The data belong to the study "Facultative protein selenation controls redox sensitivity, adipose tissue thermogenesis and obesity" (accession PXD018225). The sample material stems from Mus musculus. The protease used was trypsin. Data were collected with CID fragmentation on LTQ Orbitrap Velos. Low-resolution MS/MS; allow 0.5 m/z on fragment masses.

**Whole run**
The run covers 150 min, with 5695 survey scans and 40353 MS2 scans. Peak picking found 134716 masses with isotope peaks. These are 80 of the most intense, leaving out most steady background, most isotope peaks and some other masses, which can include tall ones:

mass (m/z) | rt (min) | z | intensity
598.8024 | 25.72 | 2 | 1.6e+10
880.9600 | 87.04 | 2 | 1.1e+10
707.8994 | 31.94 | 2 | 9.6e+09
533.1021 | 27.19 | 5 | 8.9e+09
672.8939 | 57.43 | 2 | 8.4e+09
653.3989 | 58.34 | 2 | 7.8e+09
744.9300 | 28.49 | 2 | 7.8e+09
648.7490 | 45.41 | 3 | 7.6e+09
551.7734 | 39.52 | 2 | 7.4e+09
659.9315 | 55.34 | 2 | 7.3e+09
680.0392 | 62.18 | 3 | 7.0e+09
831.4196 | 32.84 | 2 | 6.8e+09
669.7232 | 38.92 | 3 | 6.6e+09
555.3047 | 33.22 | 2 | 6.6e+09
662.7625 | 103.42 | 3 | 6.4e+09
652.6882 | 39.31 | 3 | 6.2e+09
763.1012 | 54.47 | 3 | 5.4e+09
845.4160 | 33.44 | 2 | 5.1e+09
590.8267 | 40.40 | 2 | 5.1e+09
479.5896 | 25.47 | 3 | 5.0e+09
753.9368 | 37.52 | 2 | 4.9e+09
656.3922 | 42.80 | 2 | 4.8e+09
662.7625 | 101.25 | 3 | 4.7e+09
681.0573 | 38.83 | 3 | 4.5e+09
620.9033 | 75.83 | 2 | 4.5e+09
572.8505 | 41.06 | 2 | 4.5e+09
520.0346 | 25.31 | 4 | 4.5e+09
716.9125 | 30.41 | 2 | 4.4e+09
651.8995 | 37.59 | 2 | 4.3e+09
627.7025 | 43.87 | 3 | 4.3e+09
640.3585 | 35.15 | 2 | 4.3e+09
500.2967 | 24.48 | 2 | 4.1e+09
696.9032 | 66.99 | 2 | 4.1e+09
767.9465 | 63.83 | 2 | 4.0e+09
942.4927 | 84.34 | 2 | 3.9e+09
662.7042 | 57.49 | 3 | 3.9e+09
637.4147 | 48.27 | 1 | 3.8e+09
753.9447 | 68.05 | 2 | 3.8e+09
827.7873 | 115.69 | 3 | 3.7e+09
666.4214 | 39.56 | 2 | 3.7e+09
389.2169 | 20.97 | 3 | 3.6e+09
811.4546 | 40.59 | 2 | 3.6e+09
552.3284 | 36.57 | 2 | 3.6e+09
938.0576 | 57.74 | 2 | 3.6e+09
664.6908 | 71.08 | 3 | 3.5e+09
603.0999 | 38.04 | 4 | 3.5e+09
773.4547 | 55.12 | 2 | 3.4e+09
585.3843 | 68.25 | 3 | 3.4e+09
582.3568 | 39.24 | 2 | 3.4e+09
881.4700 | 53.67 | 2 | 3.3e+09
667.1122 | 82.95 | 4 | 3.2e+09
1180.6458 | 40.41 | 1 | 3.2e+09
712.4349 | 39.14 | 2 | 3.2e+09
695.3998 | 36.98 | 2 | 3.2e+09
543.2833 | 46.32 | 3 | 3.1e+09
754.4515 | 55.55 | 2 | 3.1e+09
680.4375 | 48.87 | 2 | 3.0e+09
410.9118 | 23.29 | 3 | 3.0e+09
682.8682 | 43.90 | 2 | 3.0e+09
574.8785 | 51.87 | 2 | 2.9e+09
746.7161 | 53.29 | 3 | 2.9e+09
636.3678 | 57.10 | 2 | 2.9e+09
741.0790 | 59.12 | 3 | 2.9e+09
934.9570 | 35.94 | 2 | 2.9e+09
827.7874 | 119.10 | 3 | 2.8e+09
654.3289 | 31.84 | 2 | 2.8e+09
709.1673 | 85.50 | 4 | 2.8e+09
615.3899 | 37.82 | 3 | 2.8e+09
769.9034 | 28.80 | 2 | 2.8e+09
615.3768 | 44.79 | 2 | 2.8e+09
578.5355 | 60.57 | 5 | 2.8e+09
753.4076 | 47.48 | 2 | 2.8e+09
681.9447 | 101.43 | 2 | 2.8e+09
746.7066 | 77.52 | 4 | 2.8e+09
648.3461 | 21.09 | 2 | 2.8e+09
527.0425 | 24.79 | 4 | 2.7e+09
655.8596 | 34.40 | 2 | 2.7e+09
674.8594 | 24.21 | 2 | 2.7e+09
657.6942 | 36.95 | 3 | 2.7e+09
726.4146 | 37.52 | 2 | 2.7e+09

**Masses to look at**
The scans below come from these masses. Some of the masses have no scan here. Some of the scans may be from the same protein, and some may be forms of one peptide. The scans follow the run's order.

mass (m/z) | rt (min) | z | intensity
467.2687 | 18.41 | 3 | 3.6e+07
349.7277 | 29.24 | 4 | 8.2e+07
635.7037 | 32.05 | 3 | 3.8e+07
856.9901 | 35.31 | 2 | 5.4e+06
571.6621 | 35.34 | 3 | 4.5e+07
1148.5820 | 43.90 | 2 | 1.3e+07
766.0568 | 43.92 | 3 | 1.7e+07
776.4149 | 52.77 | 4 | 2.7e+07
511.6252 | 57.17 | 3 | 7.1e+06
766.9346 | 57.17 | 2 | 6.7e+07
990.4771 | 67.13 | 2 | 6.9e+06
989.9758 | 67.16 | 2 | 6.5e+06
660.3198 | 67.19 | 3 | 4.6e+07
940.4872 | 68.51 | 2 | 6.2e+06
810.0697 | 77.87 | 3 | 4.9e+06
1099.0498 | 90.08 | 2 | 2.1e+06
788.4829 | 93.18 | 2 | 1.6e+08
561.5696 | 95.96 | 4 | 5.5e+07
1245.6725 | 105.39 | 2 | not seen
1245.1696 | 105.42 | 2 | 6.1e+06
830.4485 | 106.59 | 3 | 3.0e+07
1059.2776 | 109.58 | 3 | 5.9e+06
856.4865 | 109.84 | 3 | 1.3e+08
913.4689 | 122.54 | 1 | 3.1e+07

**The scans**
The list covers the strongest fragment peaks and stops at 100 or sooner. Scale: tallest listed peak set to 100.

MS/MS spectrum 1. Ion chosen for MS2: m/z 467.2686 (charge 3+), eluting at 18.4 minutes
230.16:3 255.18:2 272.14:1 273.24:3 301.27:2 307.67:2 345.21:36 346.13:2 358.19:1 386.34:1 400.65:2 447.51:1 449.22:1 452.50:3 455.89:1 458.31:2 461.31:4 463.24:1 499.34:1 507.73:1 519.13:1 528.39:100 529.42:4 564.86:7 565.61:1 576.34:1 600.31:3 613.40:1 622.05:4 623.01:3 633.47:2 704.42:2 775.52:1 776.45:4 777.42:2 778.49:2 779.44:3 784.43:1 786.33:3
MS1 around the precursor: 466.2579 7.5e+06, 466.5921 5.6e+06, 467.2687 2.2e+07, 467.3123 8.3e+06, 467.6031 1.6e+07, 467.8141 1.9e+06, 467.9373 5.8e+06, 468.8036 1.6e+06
Explained peaks:
- y5, 600.31
- y7, 786.33
- y9^2+, 528.39
- b1, 345.21
- b2, 458.31
- b5^2+, 400.65
- b8^2+, 564.86
- parent-H2O^3+, 461.31
Best candidate: (tmt)-DIRGETLNPR
Match confidence: 0.99
Competing matches: n/a
Source protein: Retinol dehydrogenase 13 (Rdh13, Q8CEE7)

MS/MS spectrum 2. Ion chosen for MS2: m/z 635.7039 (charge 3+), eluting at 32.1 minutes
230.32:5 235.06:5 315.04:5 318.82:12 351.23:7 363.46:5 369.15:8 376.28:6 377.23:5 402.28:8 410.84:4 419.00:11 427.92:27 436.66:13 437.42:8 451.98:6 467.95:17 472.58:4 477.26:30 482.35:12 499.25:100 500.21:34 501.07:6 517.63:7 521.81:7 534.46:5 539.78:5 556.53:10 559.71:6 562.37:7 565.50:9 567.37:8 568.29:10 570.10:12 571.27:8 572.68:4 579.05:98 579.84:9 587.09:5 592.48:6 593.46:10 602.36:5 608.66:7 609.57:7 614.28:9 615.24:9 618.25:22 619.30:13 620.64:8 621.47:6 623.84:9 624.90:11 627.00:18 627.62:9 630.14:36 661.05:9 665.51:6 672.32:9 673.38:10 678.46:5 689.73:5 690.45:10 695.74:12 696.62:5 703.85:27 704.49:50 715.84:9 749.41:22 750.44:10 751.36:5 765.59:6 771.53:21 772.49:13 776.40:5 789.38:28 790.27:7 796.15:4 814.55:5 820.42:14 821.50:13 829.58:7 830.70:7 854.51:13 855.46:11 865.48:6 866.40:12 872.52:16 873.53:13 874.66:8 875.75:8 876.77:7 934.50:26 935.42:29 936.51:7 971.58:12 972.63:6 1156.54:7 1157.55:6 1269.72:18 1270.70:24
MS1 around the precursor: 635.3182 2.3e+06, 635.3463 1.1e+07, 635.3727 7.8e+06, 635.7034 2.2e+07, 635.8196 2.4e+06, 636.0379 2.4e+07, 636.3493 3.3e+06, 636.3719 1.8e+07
Explained peaks:
- y4, 402.28
- y5, 499.25
- y6^2+, 318.82
- y7, 749.41
- y8, 820.42
- y8^2+, 410.84
- y9, 934.50
- y9^2+, 467.95
- y11^2+, 568.29
- b4, 615.24
- b5, 672.32
- b6, 771.53
- b7, 872.52
- b8, 971.58
- b10, 1156.54
- b10^2+, 579.05
- b11, 1269.72
- b12^2+, 703.85
- b7-H2O, 854.51
- b8-H2O^2+, 477.26
- y5 M+1, 500.21
- y7 M+1, 750.44
- b6 M+1, 772.49
- b8 M+1, 972.63
- b10 M+1, 1157.55
Best candidate: (tmt)-LQGSGVTVNALHPGVAR
Match confidence: 0.99
Competing matches: n/a
Source protein: Retinol dehydrogenase 13 (Rdh13, Q8CEE7)

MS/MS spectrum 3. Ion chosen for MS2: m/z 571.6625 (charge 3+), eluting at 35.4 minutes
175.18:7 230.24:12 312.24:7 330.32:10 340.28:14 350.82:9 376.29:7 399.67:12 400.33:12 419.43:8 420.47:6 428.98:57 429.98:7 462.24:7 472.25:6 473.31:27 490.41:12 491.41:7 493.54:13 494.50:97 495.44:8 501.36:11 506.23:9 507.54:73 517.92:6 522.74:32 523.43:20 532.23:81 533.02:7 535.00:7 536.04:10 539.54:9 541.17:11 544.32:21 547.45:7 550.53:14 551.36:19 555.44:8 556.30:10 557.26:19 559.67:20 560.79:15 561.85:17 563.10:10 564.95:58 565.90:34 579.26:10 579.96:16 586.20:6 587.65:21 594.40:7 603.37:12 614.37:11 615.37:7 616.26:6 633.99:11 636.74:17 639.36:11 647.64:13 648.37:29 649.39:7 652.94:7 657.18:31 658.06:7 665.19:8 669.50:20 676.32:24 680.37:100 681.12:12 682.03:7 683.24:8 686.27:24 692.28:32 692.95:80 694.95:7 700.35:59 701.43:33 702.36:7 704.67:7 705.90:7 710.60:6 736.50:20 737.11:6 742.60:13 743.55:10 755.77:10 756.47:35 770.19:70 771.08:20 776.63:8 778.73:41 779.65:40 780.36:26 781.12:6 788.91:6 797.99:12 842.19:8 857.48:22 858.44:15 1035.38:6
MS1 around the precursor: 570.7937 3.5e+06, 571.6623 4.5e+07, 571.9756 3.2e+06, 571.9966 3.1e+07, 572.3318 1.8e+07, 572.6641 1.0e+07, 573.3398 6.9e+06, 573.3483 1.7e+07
Explained peaks:
- y1, 175.18
- y3, 419.43
- y4, 506.23
- y5, 603.37
- y6, 700.35
- y6^2+, 350.82
- y7^2+, 428.98
- y9^2+, 550.53
- y11^2+, 657.18
- y12^2+, 686.27
- b2, 400.33
- b3, 501.36
- b4, 614.37
- b5, 742.60
- b6, 857.48
- b7^2+, 507.54
- b8^2+, 556.30
- b12^2+, 770.19
- a3, 473.31
- y6 M+1, 701.43
- b6 M+1, 858.44
Best candidate: (tmt)-IGTLQDRPPSPFR
Match confidence: 0.99
Competing matches: n/a
Source protein: Pleckstrin homology-like domain family B member 1 (Phldb1, Q6PDH0)

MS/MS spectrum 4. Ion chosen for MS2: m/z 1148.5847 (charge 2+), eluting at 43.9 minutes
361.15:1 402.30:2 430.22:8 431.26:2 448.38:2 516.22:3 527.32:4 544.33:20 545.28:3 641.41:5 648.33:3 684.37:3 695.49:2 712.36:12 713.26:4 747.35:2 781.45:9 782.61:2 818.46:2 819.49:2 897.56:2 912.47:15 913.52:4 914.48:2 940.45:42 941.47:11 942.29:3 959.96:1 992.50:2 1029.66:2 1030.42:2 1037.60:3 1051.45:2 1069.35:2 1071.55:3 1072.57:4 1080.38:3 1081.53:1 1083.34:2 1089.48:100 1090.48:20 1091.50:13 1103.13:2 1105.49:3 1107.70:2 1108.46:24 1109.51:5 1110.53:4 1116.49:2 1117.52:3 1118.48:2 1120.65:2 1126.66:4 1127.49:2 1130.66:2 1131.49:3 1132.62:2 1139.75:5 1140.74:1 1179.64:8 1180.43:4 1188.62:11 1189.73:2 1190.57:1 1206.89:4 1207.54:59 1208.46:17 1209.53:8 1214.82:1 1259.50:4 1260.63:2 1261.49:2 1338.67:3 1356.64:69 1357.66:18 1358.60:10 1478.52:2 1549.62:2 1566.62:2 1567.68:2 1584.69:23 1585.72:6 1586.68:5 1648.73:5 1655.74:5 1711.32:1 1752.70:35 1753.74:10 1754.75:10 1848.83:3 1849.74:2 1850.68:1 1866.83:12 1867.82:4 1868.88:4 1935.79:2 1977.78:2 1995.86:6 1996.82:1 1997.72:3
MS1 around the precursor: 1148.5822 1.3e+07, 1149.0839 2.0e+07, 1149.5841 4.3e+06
Explained peaks:
- y3, 361.15
- y6, 648.33
- y7, 747.35
- y10, 992.50
- y11, 1089.48
- y12, 1188.62
- y13, 1259.50
- y14, 1356.64
- y15, 1584.69
- y16, 1655.74
- y17, 1752.70
- y18, 1866.83
- y19, 1995.86
- b2, 430.22
- b3, 544.33
- b4, 641.41
- b5, 712.36
- b6, 940.45
- b8, 1108.46
- b9, 1207.54
- b14, 1648.73
- y11-H2O, 1071.55
- y11-NH3, 1072.57
- y14-H2O, 1338.67
- y16-H2O^2+, 819.49
- b3-NH3, 527.32
- a3, 516.22
- a5, 684.37
- a6, 912.47
- a8, 1080.38
- a9, 1179.64
- parent-H2O^2+, 1139.75
- b2 M+1, 431.26
- b5 M+1, 713.26
- b6 M+1, 941.47
- b8 M+1, 1109.51
- y12 M+1, 1189.73
- b9 M+1, 1208.46
- y13 M+1, 1260.63
- y14 M+1, 1357.66
- y15 M+1, 1585.72
- y17 M+1, 1753.74
- y18 M+1, 1867.82
- y19 M+1, 1996.82
Best candidate: (tmt)-AENPAC(nem)PAVPSSAVTVSGER
Match confidence: 0.99
Competing matches: n/a
Source protein: Multiple PDZ domain protein (Mpdz, Q8VBX6)

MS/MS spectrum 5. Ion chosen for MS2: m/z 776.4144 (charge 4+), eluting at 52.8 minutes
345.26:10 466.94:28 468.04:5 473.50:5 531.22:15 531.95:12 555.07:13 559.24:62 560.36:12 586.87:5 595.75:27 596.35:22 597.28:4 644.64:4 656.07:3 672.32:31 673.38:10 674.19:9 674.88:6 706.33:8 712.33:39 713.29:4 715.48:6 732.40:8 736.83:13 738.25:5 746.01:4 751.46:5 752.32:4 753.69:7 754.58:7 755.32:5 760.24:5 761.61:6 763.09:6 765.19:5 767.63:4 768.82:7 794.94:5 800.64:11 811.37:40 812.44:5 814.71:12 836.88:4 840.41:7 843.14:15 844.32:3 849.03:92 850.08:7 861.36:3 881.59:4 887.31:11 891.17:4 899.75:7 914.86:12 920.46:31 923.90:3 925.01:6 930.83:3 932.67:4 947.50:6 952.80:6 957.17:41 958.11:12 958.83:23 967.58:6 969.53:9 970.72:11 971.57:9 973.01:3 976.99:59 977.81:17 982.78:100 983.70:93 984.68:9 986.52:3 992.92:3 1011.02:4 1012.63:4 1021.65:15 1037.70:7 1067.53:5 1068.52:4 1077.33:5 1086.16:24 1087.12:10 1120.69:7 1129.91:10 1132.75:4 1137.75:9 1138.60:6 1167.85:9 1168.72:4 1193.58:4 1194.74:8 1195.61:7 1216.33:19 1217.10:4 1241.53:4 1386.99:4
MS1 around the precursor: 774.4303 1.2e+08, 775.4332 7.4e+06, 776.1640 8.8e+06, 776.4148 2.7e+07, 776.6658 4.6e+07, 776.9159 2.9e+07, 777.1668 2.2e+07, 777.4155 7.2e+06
Explained peaks:
- y4, 732.40
- y6, 932.67
- y6^2+, 466.94
- y8^2+, 595.75
- y10^3+, 555.07
- y13^2+, 1067.53
- y15^2+, 1167.85
- y16^2+, 1216.33
- y16^3+, 811.37
- y17^3+, 849.03
- y19^3+, 920.46
- b1, 345.26
- b3, 559.24
- b4, 672.32
- b6, 840.41
- b7, 969.53
- b12^2+, 957.17
- b13^2+, 1021.65
- b14^2+, 1086.16
- b15^2+, 1129.91
- b19^3+, 976.99
- b5-H2O, 751.46
- a3 or y7^2+, 531.22
- b3 M+1, 560.36
- b4 M+1, 673.38
Best candidate: (tmt)-DVDLPAENC(nem)EK(tmt)DEESLSLK(tmt)R
Match confidence: 0.99
Competing matches: n/a
Source protein: Multiple PDZ domain protein (Mpdz, Q8VBX6)

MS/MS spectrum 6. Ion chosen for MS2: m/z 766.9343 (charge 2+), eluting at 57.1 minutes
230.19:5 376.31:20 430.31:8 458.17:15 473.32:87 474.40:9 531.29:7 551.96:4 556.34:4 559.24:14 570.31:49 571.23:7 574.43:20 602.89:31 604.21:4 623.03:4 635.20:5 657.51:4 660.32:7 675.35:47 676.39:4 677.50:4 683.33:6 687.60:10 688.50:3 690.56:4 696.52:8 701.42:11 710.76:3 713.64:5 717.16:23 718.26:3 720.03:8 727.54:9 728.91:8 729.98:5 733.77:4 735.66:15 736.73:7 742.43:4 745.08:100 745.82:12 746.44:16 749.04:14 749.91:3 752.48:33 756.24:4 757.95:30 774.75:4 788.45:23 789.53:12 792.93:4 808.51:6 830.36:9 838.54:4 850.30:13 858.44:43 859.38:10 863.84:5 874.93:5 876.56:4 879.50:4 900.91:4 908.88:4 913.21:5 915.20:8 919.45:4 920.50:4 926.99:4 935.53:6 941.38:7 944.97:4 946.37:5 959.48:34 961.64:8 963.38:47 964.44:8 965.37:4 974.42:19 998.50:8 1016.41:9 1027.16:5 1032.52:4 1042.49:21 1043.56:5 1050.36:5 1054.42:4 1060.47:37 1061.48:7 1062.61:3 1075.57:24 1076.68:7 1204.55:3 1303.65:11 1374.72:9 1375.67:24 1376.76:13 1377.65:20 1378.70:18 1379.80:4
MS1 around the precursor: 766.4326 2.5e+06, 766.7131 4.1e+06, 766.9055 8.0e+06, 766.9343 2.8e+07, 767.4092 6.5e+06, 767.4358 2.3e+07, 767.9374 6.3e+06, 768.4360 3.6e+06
Explained peaks:
- y1, 376.31
- y2, 473.32
- y3, 574.43
- y4, 675.35
- y5, 788.45
- y6, 974.42
- y7, 1075.57
- b1, 458.17
- b2, 559.24
- b4, 858.44
- b5, 959.48
- b6, 1060.47
- y3-H2O, 556.34
- b5-H2O, 941.38
- b6-H2O, 1042.49
- a2, 531.29
- a3, 717.16
- a4, 830.36
- a6, 1032.52
- parent-H2O^2+, 757.95
- y2 M+1, 474.40
- y4 M+1, 676.39
- y5 M+1, 789.53
- b4 M+1, 859.38
- b6-H2O M+1, 1043.56
- b6 M+1, 1061.48
- y7 M+1, 1076.68
Best candidate: (tmt)-C(nem)TWLTTPK(tmt)
Match confidence: 0.99
Competing matches: n/a
Source protein: Ribosome quality control complex subunit TCF25 (Tcf25, Q8R3L2)

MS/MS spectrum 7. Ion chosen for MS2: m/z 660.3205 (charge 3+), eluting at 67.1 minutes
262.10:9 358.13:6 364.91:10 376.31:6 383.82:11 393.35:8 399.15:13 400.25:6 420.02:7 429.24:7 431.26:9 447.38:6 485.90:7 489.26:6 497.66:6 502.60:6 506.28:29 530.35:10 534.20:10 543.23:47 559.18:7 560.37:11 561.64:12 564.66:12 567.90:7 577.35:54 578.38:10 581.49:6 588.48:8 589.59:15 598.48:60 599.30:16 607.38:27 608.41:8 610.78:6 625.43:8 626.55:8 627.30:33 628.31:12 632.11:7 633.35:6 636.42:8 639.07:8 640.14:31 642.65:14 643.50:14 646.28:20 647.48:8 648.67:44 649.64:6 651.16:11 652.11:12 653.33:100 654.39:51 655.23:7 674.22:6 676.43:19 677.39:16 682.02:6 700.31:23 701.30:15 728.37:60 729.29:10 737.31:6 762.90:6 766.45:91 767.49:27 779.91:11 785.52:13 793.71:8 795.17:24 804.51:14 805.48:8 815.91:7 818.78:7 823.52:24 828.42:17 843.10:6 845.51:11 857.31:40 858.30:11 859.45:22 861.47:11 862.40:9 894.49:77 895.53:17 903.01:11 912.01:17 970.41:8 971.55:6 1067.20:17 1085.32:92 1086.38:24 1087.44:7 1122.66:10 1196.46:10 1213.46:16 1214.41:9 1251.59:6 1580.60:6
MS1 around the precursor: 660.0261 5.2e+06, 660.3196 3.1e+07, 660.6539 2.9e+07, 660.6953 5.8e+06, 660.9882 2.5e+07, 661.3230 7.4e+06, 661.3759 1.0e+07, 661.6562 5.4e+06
Explained peaks:
- y2, 262.10
- y3, 399.15
- y4, 627.30
- y5, 728.37
- y5^2+, 364.91
- y6, 857.31
- y6^2+, 429.24
- y7, 1085.32
- y7^2+, 543.23
- y8, 1213.46
- y8^2+, 607.38
- y10^2+, 737.31
- y11^2+, 818.78
- b2, 506.28
- b3, 653.33
- b4, 766.45
- b4^2+, 383.82
- b5, 894.49
- b6, 1122.66
- b6^2+, 561.64
- b7, 1251.59
- b9, 1580.60
- b10^2+, 859.45
- b11^2+, 903.01
- y7-H2O^2+, 534.20
- y8-NH3, 1196.46
- a3, 625.43
- y4 M+1, 628.31
- b3 M+1, 654.39
- y5 M+1, 729.29
- b4 M+1, 767.49
- y6 M+1, 858.30
- b5 M+1, 895.53
- y7 M+1, 1086.38
- y8 M+1, 1214.41
Best candidate: (tmt)-LYFLQC(nem)ETC(nem)HSR
Match confidence: 0.99
Competing matches: n/a
Source protein: Eukaryotic translation initiation factor 2 subunit 2 (Eif2s2, Q99L45)

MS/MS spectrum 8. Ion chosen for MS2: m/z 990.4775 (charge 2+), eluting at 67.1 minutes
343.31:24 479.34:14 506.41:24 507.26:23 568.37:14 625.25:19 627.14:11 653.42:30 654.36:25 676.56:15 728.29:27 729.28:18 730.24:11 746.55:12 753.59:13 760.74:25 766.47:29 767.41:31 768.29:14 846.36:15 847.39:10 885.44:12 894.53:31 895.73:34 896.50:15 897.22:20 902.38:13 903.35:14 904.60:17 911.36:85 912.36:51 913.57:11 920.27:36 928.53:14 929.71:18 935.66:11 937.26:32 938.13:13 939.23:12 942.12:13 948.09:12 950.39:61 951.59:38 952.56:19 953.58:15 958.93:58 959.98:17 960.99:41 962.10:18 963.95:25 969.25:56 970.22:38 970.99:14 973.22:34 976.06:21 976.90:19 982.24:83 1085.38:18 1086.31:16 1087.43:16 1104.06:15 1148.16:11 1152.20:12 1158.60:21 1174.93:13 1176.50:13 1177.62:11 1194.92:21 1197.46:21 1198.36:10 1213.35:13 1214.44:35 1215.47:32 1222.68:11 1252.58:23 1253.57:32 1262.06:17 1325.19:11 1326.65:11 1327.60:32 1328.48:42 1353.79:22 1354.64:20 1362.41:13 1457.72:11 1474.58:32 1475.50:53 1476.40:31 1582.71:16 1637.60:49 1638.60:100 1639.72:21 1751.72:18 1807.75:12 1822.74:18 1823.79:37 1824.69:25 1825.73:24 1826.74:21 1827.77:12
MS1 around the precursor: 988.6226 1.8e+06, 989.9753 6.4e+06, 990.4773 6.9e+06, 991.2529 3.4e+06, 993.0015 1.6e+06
Compared with scan 7, this peptide measures about 1.00 Da heavier. Recurring here: scan 7's b2, b3, b4, y4, y5 and y7.
Explained peaks:
- y4, 627.14
- y5, 728.29
- y7, 1085.38
- y8, 1214.44
- y9, 1327.60
- y10, 1474.58
- y11, 1637.60
- b1, 343.31
- b2, 506.41
- b3, 653.42
- b4, 766.47
- b5, 895.73
- b7, 1252.58
- b8, 1353.79
- y8-NH3, 1197.46
- a3, 625.25
- y8-NH3 M+1, 1198.36
- y8 M+1, 1215.47
- b8 M+1, 1354.64
Best candidate: (tmt)-LYFLQ(deam)C(nem)ETC(nem)HSR
Match confidence: 0.80
Competing matches: another sequence or form, probability 0.20
Source protein: Eukaryotic translation initiation factor 2 subunit 2 (Eif2s2, Q99L45), if the peptide is right

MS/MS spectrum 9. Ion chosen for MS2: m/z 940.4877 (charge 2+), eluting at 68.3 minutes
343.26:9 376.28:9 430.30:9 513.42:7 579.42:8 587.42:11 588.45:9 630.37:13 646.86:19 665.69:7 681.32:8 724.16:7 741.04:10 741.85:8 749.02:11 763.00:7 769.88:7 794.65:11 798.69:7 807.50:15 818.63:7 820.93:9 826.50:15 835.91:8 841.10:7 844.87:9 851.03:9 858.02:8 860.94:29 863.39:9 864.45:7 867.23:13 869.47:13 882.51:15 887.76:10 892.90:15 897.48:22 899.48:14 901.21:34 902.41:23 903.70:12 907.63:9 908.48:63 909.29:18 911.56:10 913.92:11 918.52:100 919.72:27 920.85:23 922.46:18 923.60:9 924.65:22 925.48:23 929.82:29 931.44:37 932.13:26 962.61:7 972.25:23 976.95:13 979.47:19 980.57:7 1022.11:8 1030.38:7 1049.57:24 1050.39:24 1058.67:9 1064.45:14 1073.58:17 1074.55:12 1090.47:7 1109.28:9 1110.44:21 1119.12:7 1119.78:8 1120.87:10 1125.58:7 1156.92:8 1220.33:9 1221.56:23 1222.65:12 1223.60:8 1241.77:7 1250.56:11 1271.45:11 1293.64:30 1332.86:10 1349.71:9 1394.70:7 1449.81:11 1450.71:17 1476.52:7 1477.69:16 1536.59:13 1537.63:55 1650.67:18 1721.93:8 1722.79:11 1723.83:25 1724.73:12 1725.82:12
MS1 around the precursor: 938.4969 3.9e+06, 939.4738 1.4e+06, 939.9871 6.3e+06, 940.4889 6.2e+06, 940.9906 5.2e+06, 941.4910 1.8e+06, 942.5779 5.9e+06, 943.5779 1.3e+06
Explained peaks: -
Best candidate: unknown

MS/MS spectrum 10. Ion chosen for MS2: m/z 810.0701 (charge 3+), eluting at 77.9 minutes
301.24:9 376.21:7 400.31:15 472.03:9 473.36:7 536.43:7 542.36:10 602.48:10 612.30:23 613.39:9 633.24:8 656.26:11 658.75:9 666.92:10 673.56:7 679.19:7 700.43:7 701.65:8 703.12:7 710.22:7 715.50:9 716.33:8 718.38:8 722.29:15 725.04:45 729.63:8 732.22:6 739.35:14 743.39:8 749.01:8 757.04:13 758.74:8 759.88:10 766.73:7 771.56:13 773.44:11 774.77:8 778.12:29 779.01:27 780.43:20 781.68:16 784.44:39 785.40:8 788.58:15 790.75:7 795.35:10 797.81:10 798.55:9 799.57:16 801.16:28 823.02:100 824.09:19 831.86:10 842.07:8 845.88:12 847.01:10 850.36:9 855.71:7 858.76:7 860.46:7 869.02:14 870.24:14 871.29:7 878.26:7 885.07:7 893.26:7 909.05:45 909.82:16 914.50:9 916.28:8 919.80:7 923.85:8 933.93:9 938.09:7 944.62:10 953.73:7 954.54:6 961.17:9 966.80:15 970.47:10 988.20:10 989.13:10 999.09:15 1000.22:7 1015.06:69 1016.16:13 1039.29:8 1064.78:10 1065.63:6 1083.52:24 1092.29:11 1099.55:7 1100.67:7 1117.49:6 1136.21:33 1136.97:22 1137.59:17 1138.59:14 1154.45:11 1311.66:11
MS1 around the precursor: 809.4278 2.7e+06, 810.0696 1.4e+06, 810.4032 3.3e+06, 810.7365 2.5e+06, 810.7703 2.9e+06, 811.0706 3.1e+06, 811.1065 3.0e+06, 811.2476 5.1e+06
Explained peaks:
- y1, 376.21
- y2, 473.36
- y6, 1083.52
- y6^2+, 542.36
- y7, 1311.66
- y7^2+, 656.26
- y9^2+, 823.02
- y11^2+, 909.05
- y12^2+, 966.80
- y13^2+, 1015.06
- y14^2+, 1064.78
- b1, 301.24
- b2, 400.31
- b4, 612.30
- b6, 784.44
- b7, 970.47
- b8, 1117.49
- b9^2+, 673.56
- b8-H2O, 1099.55
- b4 M+1, 613.39
- b6 M+1, 785.40
Best candidate: (tmt)-AVPDGDWFC(nem)PEC(nem)RPK(tmt)
Match confidence: 0.99
Competing matches: n/a
Source protein: Bromodomain adjacent to zinc finger domain protein 1A (Baz1a, O88379)

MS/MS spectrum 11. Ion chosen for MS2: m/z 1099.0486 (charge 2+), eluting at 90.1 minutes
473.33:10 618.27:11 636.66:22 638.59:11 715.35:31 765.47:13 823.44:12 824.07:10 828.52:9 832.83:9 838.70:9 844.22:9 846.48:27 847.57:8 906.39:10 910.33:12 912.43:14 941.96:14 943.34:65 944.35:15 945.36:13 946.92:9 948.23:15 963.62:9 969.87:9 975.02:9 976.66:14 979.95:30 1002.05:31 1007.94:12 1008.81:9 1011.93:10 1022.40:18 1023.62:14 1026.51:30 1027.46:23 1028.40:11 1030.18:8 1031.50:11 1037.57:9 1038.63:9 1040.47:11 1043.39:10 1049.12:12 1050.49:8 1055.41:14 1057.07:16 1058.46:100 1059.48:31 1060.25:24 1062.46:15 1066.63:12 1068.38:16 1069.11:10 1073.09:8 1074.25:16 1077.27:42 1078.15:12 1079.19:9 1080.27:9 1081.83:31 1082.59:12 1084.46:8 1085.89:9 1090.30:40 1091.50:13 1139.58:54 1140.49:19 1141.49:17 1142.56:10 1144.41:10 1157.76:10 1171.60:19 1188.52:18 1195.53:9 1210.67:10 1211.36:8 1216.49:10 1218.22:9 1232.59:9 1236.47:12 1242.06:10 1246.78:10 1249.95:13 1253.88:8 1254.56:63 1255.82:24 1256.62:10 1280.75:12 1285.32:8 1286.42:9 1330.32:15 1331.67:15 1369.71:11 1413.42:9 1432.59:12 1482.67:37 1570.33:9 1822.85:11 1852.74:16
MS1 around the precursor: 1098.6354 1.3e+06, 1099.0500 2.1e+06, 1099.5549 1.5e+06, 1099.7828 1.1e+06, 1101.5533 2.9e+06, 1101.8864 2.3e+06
Explained peaks:
- y3, 618.27
- y4, 765.47
- y5, 912.43
- y6, 1026.51
- y7, 1139.58
- y8, 1254.56
- y9, 1369.71
- y10, 1482.67
- y14, 1852.74
- b5, 715.35
- b6, 828.52
- b7, 943.34
- b8, 1058.46
- b9, 1171.60
- b11, 1432.59
- b8-H2O, 1040.47
- parent-H2O^2+, 1090.30
- b7 M+1, 944.35
- y6 M+1, 1027.46
- b8 M+1, 1059.48
- y7 M+1, 1140.49
Best candidate: (tmt)-DASD(-h2o)DLDDLNFFNQK(tmt)
Match confidence: 0.30
Competing matches: (tmt)-DASDD(-h2o)LDDLNFFNQK(tmt), probability 0.25; (tmt)-D(-h2o)ASDDLDDLNFFNQK(tmt), probability 0.25; (tmt)-DAS(-h2o)DDLDDLNFFNQK(tmt), probability 0.10
Same sequence; the site is what is uncertain.
Source protein: Eukaryotic translation initiation factor 2 subunit 2 (Eif2s2, Q99L45)

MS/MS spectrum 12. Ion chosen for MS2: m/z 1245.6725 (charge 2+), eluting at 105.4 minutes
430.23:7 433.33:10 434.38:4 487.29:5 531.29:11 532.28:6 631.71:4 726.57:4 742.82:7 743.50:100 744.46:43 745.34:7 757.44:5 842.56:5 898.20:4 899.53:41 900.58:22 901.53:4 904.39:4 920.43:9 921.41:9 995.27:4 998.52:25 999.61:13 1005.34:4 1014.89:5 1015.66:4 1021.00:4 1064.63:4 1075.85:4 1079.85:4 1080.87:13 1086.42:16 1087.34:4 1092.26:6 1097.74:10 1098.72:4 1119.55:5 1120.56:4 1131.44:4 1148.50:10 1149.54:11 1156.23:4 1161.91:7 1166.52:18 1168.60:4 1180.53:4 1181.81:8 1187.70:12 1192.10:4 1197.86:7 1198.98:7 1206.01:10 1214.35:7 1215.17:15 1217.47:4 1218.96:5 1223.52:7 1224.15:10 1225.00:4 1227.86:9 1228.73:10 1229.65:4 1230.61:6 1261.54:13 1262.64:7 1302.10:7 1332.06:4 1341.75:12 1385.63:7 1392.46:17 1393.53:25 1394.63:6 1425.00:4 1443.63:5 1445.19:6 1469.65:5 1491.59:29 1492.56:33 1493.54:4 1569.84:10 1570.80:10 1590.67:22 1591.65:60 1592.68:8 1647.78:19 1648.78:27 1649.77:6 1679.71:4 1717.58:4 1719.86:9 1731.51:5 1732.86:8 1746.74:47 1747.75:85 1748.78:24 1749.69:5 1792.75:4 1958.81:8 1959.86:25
Explained peaks:
- y2, 433.33
- y5, 743.50
- y6, 842.56
- y7, 899.53
- y8, 998.52
- y9, 1097.74
- y10, 1228.73
- y11, 1341.75
- y12, 1569.84
- y13, 1732.86
- y15, 1958.81
- b2, 430.23
- b3, 531.29
- b5, 757.44
- b6, 920.43
- b7, 1148.50
- b8, 1261.54
- b9, 1392.46
- b10, 1491.59
- b11, 1590.67
- b12, 1647.78
- b13, 1746.74
- y5 M+1, 744.46
- y7 M+1, 900.58
- y8 M+1, 999.61
- y9 M+1, 1098.72
- y10 M+1, 1229.65
- b8 M+1, 1262.64
- b10 M+1, 1492.56
- y12 M+1, 1570.80
Best candidate: (tmt)-AETPEYC(nem)IMVVGVPNVGK(tmt) at M+1
Match confidence: 0.99
Competing matches: n/a
Source protein: Mitochondrial ribosome-associated GTPase 1 (Mtg1, Q8R2R6)

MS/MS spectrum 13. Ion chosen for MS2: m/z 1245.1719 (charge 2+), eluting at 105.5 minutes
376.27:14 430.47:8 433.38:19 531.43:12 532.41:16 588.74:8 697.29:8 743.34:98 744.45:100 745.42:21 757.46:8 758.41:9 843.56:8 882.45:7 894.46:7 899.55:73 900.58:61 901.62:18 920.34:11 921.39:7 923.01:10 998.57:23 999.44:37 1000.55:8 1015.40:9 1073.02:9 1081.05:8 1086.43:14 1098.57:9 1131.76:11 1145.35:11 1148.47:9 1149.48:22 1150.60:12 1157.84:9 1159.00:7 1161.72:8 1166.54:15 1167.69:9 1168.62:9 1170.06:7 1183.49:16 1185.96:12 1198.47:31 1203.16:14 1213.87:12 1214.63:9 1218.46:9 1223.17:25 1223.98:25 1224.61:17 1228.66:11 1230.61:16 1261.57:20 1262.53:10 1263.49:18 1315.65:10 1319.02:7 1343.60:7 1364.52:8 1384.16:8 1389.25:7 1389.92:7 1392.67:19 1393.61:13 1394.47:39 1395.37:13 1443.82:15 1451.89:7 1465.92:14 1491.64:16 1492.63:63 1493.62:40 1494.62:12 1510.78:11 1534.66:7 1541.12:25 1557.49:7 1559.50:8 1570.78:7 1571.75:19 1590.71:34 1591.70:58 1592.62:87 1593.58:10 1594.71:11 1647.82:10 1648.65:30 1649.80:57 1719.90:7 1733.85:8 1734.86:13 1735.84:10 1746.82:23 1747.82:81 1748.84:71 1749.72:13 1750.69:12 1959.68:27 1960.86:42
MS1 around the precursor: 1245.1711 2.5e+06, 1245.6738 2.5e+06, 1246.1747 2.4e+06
Explained peaks:
- y1, 376.27
- y2, 433.38
- y3, 532.41
- y5, 743.34
- y7, 899.55
- y8, 998.57
- y10, 1228.66
- b5, 757.46
- b6, 920.34
- b7, 1148.47
- b8, 1261.57
- b9, 1392.67
- b10, 1491.64
- b11, 1590.71
- b12, 1647.82
- b13, 1746.82
- y7-NH3, 882.45
- b6 M+1, 921.39
- b8 M+1, 1262.53
- b9 M+1, 1393.61
Best candidate: (tmt)-AETPEYC(nem)IMVVGVPNVGK(tmt)
Match confidence: 0.99
Competing matches: n/a
Source protein: Mitochondrial ribosome-associated GTPase 1 (Mtg1, Q8R2R6)

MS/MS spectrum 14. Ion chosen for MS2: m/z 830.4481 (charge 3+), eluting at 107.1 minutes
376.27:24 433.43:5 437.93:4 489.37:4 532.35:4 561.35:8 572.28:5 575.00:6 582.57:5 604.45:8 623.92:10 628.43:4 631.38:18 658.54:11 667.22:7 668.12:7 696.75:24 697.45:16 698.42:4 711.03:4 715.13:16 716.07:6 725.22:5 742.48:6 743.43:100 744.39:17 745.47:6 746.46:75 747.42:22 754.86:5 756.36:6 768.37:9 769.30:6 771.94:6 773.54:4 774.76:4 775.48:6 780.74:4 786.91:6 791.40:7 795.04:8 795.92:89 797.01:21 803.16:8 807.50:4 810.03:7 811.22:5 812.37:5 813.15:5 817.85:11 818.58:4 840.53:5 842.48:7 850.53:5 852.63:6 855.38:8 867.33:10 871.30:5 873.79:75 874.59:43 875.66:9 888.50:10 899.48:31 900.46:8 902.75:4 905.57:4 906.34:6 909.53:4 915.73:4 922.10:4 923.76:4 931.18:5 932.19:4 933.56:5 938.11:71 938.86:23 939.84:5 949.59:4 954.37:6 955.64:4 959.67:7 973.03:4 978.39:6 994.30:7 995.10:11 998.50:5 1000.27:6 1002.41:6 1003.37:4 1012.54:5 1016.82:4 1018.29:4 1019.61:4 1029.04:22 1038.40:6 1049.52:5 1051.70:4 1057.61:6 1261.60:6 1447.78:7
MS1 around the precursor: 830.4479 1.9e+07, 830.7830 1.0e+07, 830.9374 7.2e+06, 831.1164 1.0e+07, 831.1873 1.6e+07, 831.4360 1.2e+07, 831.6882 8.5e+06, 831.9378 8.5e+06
Same neutral mass as scan 13, at another charge, but 2 min later. Recurring here: scan 13's b8, y1, y3, y5, y7 and y8.
Explained peaks:
- y1, 376.27
- y3, 532.35
- y5, 743.43
- y6, 842.48
- y7, 899.48
- y8, 998.50
- y13^2+, 867.33
- b8, 1261.60
- b8^2+, 631.38
- b9^2+, 696.75
- b10^2+, 746.46
- b11^2+, 795.92
- b13^2+, 873.79
- b16^2+, 1029.04
- y5 M+1, 744.39
- y7 M+1, 900.46
Best candidate: (tmt)-AETPEYC(nem)IMVVGVPNVGK(tmt)
Match confidence: 0.90
Competing matches: n/a
Source protein: Mitochondrial ribosome-associated GTPase 1 (Mtg1, Q8R2R6)

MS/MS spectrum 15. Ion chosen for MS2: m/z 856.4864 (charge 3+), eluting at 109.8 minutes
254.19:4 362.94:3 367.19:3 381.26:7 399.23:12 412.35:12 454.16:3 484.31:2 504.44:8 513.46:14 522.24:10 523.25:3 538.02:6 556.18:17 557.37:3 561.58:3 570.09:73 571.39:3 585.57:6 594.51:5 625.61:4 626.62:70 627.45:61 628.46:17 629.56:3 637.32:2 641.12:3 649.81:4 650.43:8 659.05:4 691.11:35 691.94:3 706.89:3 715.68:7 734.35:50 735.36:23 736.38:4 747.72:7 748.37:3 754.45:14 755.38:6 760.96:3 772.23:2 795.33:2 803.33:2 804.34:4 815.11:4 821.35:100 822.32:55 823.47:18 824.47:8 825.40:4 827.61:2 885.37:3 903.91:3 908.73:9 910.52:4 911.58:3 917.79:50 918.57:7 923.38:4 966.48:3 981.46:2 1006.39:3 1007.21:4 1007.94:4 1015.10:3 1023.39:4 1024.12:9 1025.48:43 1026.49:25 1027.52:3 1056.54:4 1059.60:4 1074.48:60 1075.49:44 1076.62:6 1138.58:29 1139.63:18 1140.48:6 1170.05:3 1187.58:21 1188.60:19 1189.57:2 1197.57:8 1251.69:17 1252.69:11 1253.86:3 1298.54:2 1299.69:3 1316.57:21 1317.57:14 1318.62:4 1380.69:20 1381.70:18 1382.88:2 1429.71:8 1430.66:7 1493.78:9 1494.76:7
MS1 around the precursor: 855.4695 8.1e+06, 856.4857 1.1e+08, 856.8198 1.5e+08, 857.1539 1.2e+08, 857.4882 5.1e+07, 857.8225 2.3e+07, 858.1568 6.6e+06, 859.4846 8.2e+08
Explained peaks: -
Best candidate: unidentified

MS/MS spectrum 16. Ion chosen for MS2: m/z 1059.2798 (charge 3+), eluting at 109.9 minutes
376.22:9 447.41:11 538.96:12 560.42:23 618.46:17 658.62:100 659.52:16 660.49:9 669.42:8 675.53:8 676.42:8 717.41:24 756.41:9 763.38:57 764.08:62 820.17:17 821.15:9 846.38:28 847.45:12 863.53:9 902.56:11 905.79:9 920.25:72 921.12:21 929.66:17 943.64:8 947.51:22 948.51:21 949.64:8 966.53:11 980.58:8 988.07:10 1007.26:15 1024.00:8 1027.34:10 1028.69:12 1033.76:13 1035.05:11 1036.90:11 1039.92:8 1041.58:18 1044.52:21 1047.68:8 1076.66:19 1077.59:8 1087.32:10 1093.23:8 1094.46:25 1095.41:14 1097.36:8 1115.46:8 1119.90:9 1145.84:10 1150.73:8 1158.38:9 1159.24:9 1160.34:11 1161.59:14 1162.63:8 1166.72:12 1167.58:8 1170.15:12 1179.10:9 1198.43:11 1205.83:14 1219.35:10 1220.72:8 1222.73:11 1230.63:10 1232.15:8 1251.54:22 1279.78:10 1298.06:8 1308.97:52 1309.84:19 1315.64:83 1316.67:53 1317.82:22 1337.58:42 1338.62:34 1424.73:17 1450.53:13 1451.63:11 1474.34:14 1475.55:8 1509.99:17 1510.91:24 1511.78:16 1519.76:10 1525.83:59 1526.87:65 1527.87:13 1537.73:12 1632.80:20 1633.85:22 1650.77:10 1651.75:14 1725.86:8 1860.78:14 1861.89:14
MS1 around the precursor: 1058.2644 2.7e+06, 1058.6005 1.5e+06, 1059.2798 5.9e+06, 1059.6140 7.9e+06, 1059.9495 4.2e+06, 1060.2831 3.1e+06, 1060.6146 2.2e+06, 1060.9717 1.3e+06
Explained peaks:
- y1, 376.22
- y2, 447.41
- y3, 560.42
- y4, 675.53
- y6, 1161.59
- y8, 1315.64
- y8^2+, 658.62
- y10, 1525.83
- y10^2+, 763.38
- y11^2+, 820.17
- y12, 1725.86
- y12^2+, 863.53
- y13^2+, 920.25
- y15^2+, 1041.58
- y16^2+, 1115.46
- y18^2+, 1230.63
- y19^2+, 1279.78
- y22^2+, 1424.73
- b4, 618.46
- b5, 717.41
- b6, 846.38
- b7, 947.51
- b8, 1094.46
- b9, 1222.73
- b10, 1337.58
- b10^2+, 669.42
- b11, 1450.53
- b12, 1537.73
- b13, 1650.77
- b15, 1860.78
- b19^2+, 1251.54
- b20^2+, 1308.97
- b13-H2O, 1632.80
- b6 M+1, 847.45
- b8 M+1, 1095.41
- y6 M+1, 1162.63
- y8 M+1, 1316.67
- b10 M+1, 1338.62
- b11 M+1, 1451.63
- y10 M+1, 1526.87
- b15 M+1, 1861.89
Best candidate: (tmt)-VSTTVETFQDLSLPIPGK(tmt)EDLAK(tmt)
Match confidence: 0.99
Competing matches: n/a
Source protein: Ubiquitin carboxyl-terminal hydrolase 20 (Usp20, Q8C6M1)

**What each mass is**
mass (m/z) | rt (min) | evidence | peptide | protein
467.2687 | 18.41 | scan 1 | (tmt)-DIRGETLNPR | Rdh13
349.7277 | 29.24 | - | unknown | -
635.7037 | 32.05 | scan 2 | (tmt)-LQGSGVTVNALHPGVAR | Rdh13
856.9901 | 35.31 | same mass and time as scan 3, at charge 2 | (tmt)-IGTLQDRPPSPFR | Phldb1
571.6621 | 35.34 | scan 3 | (tmt)-IGTLQDRPPSPFR | Phldb1
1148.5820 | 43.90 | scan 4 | (tmt)-AENPAC(nem)PAVPSSAVTVSGER | Mpdz
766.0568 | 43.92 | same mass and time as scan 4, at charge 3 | (tmt)-AENPAC(nem)PAVPSSAVTVSGER | Mpdz
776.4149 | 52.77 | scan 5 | (tmt)-DVDLPAENC(nem)EK(tmt)DEESLSLK(tmt)R | Mpdz
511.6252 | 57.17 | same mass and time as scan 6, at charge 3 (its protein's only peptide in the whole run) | (tmt)-C(nem)TWLTTPK(tmt) | Tcf25 (rests on one peptide)
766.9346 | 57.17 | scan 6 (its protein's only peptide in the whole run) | (tmt)-C(nem)TWLTTPK(tmt) | Tcf25 (rests on one peptide)
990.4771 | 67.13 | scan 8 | (tmt)-LYFLQ(deam)C(nem)ETC(nem)HSR (uncertain) | Eif2s2, if the peptide is right
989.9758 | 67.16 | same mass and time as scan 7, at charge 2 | (tmt)-LYFLQC(nem)ETC(nem)HSR | Eif2s2
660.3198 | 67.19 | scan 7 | (tmt)-LYFLQC(nem)ETC(nem)HSR | Eif2s2
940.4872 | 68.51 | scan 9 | unknown | -
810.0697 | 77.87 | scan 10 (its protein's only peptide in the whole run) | (tmt)-AVPDGDWFC(nem)PEC(nem)RPK(tmt) | Baz1a (rests on one peptide)
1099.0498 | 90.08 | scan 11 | (tmt)-DASD(-h2o)DLDDLNFFNQK(tmt) (site uncertain) | Eif2s2
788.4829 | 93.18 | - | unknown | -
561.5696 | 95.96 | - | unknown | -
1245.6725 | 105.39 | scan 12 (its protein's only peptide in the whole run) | (tmt)-AETPEYC(nem)IMVVGVPNVGK(tmt) at M+1 | Mtg1 (rests on one peptide)
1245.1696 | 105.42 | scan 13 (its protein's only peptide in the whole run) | (tmt)-AETPEYC(nem)IMVVGVPNVGK(tmt) | Mtg1 (rests on one peptide)
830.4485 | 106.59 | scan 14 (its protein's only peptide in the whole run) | (tmt)-AETPEYC(nem)IMVVGVPNVGK(tmt) | Mtg1 (rests on one peptide)
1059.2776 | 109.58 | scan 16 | (tmt)-VSTTVETFQDLSLPIPGK(tmt)EDLAK(tmt) | Usp20
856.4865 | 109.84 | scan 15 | unknown | -
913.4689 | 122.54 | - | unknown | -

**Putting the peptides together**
- Scans 1 and 2: 2 peptides of Retinol dehydrogenase 13 (Rdh13, Q8CEE7). These scans cover residues 81-90 and 218-234 of its 334 residues.
- Scans 4 and 5: 2 peptides of Multiple PDZ domain protein (Mpdz, Q8VBX6). These scans cover residues 480-499 and 1550-1569 of its 2055 residues.
- Scans 7 and 11: 2 peptides of Eukaryotic translation initiation factor 2 subunit 2 (Eif2s2, Q99L45). These scans cover residues 65-79 and 295-306 of its 331 residues. Scan 8 may belong here too.